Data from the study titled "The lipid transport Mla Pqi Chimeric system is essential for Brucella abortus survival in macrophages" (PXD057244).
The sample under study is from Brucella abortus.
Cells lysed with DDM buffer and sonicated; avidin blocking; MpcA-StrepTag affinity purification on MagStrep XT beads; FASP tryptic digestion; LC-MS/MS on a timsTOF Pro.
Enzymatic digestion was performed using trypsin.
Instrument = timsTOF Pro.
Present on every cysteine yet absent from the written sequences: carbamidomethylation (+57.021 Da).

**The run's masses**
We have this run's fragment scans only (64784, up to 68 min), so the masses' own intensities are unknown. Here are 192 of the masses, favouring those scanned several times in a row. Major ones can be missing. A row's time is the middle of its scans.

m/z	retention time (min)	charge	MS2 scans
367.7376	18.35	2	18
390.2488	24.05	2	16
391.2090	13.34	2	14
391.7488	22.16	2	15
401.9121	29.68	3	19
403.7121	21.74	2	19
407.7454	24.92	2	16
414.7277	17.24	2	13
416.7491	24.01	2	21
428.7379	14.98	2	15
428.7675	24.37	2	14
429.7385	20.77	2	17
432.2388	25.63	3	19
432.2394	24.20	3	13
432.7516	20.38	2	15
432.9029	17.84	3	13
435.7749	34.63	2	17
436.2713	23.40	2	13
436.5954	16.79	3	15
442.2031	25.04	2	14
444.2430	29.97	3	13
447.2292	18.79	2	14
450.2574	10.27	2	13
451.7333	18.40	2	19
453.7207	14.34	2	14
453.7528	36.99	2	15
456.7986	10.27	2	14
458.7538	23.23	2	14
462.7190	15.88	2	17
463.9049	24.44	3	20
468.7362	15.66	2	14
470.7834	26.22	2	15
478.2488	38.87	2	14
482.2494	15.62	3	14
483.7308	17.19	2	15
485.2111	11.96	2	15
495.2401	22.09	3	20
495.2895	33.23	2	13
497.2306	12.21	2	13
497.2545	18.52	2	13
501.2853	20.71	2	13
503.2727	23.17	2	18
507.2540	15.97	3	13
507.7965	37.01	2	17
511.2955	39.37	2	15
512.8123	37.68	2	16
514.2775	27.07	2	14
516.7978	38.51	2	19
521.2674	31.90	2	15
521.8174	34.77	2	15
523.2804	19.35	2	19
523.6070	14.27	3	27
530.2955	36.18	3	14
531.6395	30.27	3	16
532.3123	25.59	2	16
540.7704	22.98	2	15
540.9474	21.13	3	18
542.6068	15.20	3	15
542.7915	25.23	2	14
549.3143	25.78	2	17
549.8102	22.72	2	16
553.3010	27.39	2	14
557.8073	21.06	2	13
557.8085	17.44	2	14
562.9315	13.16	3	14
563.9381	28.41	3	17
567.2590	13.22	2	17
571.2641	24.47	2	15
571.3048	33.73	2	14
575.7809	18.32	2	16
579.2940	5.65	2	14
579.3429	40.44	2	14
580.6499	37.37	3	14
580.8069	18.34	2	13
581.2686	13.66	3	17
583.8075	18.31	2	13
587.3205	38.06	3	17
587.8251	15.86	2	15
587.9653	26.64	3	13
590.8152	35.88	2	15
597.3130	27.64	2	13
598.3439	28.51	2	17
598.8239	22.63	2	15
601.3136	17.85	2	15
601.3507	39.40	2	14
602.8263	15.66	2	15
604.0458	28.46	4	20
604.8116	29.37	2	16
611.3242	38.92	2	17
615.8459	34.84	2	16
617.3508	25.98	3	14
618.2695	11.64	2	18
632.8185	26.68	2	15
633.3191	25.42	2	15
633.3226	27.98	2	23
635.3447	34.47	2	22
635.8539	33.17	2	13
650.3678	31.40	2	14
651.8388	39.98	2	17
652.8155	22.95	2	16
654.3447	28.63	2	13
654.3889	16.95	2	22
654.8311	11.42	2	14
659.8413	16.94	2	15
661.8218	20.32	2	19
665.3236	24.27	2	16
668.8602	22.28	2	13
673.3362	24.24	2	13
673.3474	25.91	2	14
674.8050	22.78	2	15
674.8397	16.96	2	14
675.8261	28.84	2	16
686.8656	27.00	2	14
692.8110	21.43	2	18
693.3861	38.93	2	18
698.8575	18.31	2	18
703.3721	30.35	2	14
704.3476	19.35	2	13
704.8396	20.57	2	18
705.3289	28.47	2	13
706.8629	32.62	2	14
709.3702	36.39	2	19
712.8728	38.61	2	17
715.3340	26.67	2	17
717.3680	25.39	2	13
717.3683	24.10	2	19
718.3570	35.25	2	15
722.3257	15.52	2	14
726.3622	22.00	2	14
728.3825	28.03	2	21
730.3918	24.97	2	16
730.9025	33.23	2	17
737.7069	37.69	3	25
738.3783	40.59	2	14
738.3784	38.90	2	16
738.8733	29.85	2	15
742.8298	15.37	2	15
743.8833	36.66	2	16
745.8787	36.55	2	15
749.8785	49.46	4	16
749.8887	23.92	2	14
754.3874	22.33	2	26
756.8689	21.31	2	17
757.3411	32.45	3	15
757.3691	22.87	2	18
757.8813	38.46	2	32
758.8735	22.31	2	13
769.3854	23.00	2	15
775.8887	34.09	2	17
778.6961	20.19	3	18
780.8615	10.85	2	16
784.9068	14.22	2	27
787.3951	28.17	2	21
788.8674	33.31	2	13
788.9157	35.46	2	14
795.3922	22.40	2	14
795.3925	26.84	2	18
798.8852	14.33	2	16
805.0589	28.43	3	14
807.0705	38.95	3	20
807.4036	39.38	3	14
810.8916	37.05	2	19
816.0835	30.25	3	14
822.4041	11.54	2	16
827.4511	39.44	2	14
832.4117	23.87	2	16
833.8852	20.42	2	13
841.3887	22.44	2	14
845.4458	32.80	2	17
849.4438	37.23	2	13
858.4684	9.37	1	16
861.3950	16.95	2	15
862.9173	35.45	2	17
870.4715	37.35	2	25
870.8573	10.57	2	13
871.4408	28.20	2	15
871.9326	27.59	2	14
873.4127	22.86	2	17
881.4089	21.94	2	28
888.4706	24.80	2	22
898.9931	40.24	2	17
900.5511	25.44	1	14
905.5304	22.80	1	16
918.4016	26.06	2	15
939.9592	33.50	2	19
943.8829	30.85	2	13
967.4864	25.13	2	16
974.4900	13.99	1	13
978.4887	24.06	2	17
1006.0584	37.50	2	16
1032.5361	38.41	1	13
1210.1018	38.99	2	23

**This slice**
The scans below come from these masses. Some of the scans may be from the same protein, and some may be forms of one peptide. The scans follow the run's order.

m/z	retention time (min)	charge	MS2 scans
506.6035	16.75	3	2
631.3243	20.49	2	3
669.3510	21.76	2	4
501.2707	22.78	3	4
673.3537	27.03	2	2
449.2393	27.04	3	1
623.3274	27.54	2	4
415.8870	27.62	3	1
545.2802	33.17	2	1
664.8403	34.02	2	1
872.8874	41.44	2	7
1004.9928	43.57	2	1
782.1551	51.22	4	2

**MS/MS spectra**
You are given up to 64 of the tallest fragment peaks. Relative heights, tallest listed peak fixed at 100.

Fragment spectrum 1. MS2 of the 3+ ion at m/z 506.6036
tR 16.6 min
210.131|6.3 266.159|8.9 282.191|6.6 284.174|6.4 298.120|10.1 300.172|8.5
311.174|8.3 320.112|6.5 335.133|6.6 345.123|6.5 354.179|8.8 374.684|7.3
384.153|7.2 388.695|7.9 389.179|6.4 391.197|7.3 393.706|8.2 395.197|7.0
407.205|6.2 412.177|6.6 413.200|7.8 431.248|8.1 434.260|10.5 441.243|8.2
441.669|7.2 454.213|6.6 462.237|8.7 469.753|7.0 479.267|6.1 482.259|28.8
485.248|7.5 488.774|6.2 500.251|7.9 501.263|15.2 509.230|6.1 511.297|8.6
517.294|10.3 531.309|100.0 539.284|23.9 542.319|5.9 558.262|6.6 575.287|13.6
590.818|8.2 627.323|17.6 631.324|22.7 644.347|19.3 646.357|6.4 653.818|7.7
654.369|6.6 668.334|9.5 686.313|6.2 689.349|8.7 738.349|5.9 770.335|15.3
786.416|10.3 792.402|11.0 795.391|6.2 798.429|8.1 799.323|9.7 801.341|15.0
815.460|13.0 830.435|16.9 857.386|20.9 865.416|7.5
Candidate: QKDAIM[Oxidation]GNIPMKR (90%)
Assigned peaks: y4^2+ 266.159 | b3-18 354.179 | y3 434.260 | b9-18^2+ 485.248 | y4 531.309 | b5-17 539.284 | y11^2+ 631.324 | b6-17 686.313 | y7-17 798.429 | y7 815.460 | b8-17 857.386

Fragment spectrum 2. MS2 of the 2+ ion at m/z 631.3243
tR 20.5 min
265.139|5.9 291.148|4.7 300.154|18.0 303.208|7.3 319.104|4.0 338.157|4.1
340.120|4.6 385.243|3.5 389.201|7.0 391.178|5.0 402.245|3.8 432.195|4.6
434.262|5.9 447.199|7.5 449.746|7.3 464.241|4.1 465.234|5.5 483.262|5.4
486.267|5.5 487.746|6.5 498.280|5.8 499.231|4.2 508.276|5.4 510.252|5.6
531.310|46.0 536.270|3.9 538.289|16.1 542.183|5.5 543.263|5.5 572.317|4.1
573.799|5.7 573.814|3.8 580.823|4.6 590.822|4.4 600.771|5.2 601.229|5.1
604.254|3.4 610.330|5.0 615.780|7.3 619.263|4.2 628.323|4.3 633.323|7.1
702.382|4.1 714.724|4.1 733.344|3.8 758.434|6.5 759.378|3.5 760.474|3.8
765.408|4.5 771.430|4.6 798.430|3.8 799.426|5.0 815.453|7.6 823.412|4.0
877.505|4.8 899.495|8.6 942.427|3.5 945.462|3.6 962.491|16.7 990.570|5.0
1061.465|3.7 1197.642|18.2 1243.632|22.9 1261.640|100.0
Compared with scan 1, this peptide measures about 256.15 Da lighter. Shared peaks include scan 1's y3, y4 and y7.
Candidate: DAIM[Oxidation]GNIPMKR (99%)
Assigned peaks: b3 300.154 | y2 303.208 | y3 434.262 | b4 447.199 | y4 531.310 | y9^2+ 538.289 | y10^2+ 573.814 | b6-17 601.229 | y6 758.434 | y7-17 798.430 | y7 815.453 | y8-17 945.462 | y8 962.491 | parent 1261.640

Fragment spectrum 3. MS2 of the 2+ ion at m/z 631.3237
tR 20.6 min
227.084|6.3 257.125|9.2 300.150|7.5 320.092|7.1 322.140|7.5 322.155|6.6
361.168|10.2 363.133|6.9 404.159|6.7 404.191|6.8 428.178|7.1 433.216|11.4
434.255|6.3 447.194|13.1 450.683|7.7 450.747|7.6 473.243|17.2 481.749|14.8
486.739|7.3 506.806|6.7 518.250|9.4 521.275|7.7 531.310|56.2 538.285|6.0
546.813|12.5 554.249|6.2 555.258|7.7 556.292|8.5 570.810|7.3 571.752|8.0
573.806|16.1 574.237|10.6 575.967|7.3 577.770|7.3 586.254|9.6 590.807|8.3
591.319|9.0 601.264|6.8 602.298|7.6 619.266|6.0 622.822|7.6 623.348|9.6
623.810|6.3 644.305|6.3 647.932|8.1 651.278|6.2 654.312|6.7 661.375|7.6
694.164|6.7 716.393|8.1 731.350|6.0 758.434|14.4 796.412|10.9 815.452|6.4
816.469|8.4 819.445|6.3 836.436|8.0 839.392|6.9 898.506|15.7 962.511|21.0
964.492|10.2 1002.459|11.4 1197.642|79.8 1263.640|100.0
Same precursor as scan 2 and at about the same time. Recurring here: scan 2's b3, b4, y3, y4, y6, y7, y9^2+ and y10^2+.
Candidate: DAIM[Oxidation]GNIPMKR (99%)
Assigned peaks: b3 300.150 | y3 434.255 | b4 447.194 | y8-17^2+ 473.243 | y8^2+ 481.749 | y4 531.310 | y9^2+ 538.285 | y10^2+ 573.806 | parent-17^2+ 622.822 | b7 731.350 | y6 758.434 | y7 815.452

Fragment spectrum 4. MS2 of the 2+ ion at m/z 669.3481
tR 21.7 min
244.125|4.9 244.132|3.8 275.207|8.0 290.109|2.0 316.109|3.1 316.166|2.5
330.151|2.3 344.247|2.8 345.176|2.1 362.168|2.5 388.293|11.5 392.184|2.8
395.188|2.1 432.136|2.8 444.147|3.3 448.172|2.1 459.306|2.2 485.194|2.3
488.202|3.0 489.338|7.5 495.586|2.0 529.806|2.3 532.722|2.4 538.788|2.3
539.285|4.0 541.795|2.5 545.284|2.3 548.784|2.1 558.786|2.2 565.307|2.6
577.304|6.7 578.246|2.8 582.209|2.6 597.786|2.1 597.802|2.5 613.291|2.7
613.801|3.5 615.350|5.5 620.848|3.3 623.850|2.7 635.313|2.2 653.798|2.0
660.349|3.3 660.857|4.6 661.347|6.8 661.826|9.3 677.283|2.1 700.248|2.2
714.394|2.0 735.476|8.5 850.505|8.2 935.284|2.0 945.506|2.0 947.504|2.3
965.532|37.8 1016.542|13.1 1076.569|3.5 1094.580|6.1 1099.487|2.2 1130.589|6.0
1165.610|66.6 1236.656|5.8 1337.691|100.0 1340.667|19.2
Candidate: unassigned

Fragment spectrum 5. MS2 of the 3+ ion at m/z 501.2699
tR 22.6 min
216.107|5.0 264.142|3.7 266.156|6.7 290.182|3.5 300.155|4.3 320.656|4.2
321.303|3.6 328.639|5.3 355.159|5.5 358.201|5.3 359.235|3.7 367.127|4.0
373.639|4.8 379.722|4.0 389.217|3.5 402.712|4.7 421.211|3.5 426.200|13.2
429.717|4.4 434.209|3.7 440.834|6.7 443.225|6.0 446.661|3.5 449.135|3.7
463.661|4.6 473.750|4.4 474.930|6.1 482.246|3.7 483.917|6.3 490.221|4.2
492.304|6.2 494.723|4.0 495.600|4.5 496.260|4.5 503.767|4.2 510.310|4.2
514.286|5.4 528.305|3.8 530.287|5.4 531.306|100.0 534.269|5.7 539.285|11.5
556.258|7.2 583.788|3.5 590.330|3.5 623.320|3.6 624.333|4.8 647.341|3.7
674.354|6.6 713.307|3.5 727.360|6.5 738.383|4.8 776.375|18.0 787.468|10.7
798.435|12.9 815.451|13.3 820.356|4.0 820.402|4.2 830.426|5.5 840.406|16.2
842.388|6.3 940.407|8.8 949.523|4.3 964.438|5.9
Relative to scan 1, this peptide measures about 16.00 Da lighter. The peaks in common include that scan's y4, y4^2+ and y7. Shifted by that mass, divided by the ion's charge: that scan's y11^2+ to 623.320.
Candidate: QKDAIMGNIPMKR (99%)
Assigned peaks: y4^2+ 266.156 | internal DAI 300.155 | b3-17 355.159 | y6^2+ 379.722 | b4-17 426.200 | b8^2+ 429.717 | b4 443.225 | y8^2+ 473.750 | parent-17^3+ 495.600 | y4-17 514.286 | y9^2+ 530.287 | y4 531.306 | b5-17 539.285 | y11^2+ 623.320 | y7-17 798.435 | y7 815.451 | b8-18 840.406

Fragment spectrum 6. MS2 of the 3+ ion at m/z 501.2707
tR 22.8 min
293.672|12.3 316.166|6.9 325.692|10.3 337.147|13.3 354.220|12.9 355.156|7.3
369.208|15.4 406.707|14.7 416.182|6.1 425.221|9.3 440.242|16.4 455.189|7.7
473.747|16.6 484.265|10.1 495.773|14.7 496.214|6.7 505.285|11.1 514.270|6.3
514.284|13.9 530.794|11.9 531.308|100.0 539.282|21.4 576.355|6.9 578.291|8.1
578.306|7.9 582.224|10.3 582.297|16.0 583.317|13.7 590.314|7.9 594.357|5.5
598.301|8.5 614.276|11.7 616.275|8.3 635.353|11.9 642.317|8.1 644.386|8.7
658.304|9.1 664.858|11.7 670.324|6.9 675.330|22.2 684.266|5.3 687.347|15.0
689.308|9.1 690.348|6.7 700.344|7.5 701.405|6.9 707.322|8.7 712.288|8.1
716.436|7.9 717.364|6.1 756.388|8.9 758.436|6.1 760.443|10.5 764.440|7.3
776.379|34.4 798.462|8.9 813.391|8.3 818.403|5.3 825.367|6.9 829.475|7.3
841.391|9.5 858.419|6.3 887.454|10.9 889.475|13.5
Relative to scan 2, the neutral mass is about 240.16 Da heavier. Shared peaks include that scan's y4 and y6. Shifted by that mass: scan 2's b4 to 687.347 (b6 here).
Candidate: QKDAIMGNIPMKR (90%)
Assigned peaks: b3-17 355.156 | b4-18 425.221 | y8^2+ 473.747 | y4-17 514.284 | y4 531.308 | b5-17 539.282 | y5 644.386 | b6-17 670.324 | b6 687.347 | y6 758.436 | b8-17 841.391 | b8 858.419

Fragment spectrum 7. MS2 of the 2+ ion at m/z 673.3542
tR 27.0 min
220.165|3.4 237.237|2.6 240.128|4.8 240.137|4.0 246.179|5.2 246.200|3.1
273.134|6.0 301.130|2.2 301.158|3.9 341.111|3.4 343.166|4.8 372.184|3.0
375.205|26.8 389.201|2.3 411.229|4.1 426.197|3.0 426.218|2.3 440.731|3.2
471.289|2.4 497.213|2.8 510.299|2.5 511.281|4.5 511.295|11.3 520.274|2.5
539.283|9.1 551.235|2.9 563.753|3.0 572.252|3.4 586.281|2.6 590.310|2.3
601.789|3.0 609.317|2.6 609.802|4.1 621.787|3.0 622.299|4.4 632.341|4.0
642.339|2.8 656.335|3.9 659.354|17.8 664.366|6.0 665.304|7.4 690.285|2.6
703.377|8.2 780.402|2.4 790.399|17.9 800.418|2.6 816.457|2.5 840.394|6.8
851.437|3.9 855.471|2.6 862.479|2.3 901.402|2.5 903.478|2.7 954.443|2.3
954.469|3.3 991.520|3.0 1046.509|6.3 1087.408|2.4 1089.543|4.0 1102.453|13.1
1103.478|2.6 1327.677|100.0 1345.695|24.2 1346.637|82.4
Candidate: QKDAIMGNIPMK (99%)
Assigned peaks: b2-17 240.137 | b3 372.184 | y3 375.205 | b4-17 426.197 | b5-17 539.283 | y11^2+ 609.317 | y6 659.354 | y7 790.399 | b8-18 840.394 | y8 903.478 | b9-17 954.469 | y10 1089.543 | parent 1345.695

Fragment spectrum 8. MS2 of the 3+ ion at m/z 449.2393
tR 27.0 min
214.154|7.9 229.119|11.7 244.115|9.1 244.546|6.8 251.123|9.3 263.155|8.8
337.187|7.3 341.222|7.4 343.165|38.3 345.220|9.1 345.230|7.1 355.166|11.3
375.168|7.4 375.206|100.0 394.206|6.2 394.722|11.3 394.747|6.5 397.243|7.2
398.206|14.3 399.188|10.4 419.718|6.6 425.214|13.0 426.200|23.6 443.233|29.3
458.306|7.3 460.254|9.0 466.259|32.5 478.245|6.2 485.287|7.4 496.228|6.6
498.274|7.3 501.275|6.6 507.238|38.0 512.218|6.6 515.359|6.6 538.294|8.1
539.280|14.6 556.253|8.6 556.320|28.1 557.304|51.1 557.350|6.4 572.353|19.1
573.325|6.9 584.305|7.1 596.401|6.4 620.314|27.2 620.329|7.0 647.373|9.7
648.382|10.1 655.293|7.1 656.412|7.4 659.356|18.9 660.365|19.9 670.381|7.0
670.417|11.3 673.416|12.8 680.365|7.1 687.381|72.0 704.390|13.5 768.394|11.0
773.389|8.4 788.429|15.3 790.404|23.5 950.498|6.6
The same neutral mass as scan 7, in a different charge state and at about the same time. The peaks in common include that scan's y3, y6 and y7.
Candidate: QKDAIMGNIPMK (90%)
Assigned peaks: b3-17 355.166 | y3 375.206 | b4-18 425.214 | b4-17 426.200 | b4 443.233 | b5-18 538.294 | b5-17 539.280 | y6 659.356 | y7 790.404

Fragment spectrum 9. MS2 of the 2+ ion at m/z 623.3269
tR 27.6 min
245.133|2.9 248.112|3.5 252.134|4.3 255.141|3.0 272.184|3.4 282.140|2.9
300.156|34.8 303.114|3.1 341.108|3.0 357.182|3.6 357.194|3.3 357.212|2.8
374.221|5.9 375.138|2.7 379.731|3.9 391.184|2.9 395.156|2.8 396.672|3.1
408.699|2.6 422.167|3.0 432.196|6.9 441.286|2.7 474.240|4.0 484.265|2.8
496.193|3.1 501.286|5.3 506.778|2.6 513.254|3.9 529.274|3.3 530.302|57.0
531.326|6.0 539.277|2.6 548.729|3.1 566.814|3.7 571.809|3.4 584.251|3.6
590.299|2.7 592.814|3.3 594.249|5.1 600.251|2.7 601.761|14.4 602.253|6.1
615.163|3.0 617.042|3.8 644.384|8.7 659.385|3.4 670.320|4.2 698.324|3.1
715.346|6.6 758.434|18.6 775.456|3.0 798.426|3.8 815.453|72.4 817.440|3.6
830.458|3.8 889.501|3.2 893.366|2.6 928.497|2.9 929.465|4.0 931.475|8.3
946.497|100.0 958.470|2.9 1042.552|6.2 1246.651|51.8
Against scan 3, this peptide measures about 15.99 Da lighter. Recurring here: that scan's b3, y6 and y7. Moved by the same mass, divided by the ion's charge: that scan's b7 to 715.346, y9^2+ to 530.302.
Candidate: DAIMGNIPMKR (99%)
Assigned peaks: internal IM 245.133 | b3-18 282.140 | b3 300.156 | internal MGN 303.114 | internal PMK 357.194 | y9^2+ 530.302 | b6-18 584.251 | b6 602.253 | y5 644.384 | b7-17 698.324 | b7 715.346 | y6 758.434 | y7-17 798.426 | y7 815.453 | y8-17 929.465 | y8 946.497 | y9-17 1042.552

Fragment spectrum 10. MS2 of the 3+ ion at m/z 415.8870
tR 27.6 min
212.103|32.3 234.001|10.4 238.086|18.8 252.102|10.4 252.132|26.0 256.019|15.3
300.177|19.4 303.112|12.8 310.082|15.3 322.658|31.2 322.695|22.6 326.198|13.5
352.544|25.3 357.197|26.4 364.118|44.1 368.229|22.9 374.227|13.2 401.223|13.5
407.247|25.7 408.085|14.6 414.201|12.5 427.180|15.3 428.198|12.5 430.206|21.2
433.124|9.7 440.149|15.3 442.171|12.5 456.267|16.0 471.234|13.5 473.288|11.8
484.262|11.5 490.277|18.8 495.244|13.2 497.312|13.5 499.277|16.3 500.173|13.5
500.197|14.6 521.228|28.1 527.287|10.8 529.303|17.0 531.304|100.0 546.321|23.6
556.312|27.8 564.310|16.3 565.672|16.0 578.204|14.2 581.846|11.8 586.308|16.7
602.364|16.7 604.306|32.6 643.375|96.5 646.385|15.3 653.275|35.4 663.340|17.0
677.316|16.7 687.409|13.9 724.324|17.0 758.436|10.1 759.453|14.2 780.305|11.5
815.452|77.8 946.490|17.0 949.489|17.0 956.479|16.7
The same neutral mass as scan 9, at another charge and at about the same time. The peaks in common include scan 9's y6, y7 and y8.
Candidate: DAIMGNIPMKR (99%)
Assigned peaks: y5^2+ 322.695 | y4 531.304 | y6 758.436 | y7 815.452 | y8 946.490

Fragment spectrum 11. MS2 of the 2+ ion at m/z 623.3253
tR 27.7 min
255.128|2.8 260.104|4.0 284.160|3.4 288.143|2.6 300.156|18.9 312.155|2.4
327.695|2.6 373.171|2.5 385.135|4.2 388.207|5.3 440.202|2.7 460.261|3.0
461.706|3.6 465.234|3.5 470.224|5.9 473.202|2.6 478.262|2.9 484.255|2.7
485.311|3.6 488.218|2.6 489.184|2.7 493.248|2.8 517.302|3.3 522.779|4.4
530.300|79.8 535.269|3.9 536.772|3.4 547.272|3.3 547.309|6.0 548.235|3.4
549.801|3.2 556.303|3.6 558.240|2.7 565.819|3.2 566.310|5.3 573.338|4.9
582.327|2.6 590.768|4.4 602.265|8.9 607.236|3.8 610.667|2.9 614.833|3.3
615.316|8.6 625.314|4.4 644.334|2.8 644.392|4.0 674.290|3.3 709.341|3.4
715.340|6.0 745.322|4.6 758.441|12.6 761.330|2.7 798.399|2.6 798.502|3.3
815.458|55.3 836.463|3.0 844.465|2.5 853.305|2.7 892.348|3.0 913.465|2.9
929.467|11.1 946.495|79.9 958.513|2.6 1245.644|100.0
Same neutral mass as scan 10, in a different charge state and at about the same time. Shared peaks include scan 10's y6, y7 and y8.
Candidate: DAIMGNIPMKR (99%)
Assigned peaks: b3 300.156 | y8-17^2+ 465.234 | b5 488.218 | y9^2+ 530.300 | y10^2+ 565.819 | b6 602.265 | y5 644.392 | b7 715.340 | y6 758.441 | y7 815.458 | y8-17 929.467 | y8 946.495 | parent 1245.644

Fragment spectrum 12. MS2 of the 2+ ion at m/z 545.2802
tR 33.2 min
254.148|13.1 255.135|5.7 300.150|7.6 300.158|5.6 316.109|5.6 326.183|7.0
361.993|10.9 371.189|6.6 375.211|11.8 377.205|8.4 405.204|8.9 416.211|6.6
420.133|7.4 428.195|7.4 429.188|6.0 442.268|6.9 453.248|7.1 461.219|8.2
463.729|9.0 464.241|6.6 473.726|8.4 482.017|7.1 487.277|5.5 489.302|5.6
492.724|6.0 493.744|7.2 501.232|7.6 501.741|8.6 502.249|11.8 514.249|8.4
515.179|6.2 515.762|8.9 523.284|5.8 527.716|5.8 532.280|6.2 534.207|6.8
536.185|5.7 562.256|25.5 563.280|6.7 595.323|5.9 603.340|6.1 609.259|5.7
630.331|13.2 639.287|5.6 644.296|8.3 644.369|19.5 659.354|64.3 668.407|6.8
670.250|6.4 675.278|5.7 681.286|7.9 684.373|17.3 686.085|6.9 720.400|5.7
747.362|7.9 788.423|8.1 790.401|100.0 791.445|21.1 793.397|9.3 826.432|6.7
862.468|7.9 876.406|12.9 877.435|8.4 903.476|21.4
Compared with scan 11, the neutral mass is about 156.09 Da lighter. Recurring here: that scan's b3. Moved by the same mass: scan 11's y7 to 659.354 (y6 here), y8 to 790.401 (y7 here).
Candidate: DAIMGNIPMK (90%)
Assigned peaks: b3 300.158 | y3 375.211 | y6 659.354 | y7 790.401 | y8 903.476

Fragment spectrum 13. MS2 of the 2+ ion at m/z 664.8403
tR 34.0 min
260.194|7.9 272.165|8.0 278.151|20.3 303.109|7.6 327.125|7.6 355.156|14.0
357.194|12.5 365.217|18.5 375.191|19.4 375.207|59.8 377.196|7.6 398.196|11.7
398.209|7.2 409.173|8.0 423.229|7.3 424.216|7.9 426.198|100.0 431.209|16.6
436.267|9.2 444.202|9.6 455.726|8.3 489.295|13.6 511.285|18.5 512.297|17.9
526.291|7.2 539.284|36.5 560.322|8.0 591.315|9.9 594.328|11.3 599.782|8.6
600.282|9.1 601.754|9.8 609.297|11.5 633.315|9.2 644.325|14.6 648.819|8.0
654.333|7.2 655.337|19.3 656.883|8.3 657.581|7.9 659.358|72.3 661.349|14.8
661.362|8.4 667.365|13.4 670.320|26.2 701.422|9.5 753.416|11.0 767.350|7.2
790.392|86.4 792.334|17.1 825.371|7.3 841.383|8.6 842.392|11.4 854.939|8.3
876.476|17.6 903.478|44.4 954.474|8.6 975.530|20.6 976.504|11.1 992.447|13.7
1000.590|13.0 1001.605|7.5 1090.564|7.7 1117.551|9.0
Relative to scan 7, the neutral mass is about 17.03 Da lighter. Recurring here: that scan's y3, y6, y7 and y8. Moved by the same mass: that scan's b3 to 355.156.
Candidate: [Gln->pyro-Glu]-QKDAIMGNIPMK (99%)
Assigned peaks: y2 278.151 | internal MGN 303.109 | b3 355.156 | y3-18 357.194 | y3 375.207 | b4-17 409.173 | b4 426.198 | a5 511.285 | b5 539.284 | y6 659.358 | b6 670.320 | y7 790.392 | b8 841.383 | y8 903.478 | b9 954.474

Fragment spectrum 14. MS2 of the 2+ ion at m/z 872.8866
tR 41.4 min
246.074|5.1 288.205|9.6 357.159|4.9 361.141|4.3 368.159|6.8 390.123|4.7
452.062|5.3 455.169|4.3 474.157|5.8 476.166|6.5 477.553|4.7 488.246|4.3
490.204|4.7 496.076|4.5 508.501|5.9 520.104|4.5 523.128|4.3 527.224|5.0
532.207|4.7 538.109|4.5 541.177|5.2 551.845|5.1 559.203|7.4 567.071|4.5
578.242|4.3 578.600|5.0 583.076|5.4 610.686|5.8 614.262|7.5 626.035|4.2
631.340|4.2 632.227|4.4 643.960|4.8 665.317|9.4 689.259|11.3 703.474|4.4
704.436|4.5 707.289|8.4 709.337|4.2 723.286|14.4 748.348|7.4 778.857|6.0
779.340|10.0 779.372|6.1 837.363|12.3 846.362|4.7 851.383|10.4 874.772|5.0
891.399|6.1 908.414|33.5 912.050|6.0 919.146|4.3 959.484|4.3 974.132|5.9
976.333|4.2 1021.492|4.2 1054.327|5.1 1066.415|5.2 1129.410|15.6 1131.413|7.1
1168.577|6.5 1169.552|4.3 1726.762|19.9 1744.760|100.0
Candidate: no reliable match

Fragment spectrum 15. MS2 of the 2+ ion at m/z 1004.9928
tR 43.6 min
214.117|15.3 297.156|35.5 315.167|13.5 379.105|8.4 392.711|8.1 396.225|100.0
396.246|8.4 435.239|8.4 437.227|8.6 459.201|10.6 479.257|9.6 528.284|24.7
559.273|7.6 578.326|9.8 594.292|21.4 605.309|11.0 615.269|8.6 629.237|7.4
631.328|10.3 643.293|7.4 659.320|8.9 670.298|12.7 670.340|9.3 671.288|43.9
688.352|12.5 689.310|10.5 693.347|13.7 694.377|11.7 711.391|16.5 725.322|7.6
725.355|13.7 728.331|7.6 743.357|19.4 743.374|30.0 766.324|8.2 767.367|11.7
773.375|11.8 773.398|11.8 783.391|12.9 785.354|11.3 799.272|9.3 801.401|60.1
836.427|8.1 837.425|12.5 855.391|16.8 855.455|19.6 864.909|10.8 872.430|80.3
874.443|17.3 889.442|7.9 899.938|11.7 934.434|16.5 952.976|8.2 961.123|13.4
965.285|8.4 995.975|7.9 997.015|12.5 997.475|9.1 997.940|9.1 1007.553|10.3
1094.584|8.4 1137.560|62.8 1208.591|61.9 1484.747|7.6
Candidate: NVTVNCIAPGFIESAMTGK (90%)
Assigned peaks: b2 214.117 | b3-18 297.156 | b3 315.167 | b4-18 396.225 | internal NCIA 459.201 | b5 528.284 | y6 594.292 | b6-18 670.298 | b6-17 671.288 | a7 773.398 | b7-18 783.391 | b7 801.401 | y8 836.427 | b8-17 855.391 | b8 872.430 | y17-18^2+ 889.442 | parent-18^2+ 995.975 | y11 1137.560 | y12 1208.591 | b14-18 1484.747

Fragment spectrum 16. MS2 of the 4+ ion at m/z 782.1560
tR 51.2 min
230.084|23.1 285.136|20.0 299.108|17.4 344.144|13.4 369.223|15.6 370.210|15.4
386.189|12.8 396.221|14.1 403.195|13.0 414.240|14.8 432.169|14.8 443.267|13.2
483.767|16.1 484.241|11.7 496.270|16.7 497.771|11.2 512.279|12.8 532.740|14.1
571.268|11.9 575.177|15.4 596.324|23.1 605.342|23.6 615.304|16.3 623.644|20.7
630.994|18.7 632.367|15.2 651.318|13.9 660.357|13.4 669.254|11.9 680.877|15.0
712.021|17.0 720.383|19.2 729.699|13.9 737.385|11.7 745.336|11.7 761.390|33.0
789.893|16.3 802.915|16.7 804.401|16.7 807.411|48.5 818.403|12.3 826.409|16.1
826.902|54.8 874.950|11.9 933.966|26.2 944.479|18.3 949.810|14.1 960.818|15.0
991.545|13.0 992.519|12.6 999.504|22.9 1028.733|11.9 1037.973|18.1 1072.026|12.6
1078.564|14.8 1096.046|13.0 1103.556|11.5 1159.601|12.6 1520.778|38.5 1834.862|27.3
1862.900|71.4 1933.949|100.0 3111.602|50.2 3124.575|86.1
Candidate: not identified

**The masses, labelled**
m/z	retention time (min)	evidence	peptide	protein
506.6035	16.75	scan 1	QKDAIM[Oxidation]GNIPMKR	fabG
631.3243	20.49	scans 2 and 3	DAIM[Oxidation]GNIPMKR	fabG
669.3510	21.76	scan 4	unknown	-
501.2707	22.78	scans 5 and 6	QKDAIMGNIPMKR	fabG
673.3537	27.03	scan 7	QKDAIMGNIPMK	fabG
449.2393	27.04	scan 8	QKDAIMGNIPMK	fabG
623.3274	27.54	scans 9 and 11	DAIMGNIPMKR	fabG
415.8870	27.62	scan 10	DAIMGNIPMKR	fabG
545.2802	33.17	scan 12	DAIMGNIPMK	fabG
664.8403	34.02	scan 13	[Gln->pyro-Glu]-QKDAIMGNIPMK	fabG
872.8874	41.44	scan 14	unknown	-
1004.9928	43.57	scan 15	NVTVNCIAPGFIESAMTGK	fabG
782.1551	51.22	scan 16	unknown	-

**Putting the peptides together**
- Scans 1, 2, 3, 5, 6, 7, 8, 9, 10, 11, 12, 13 and 15: 5 peptides of 3-oxoacyl-[acyl-carrier-protein] reductase (fabG, Q57EQ9). These scans cover residues 174-192 and 197-209 of its 245 residues.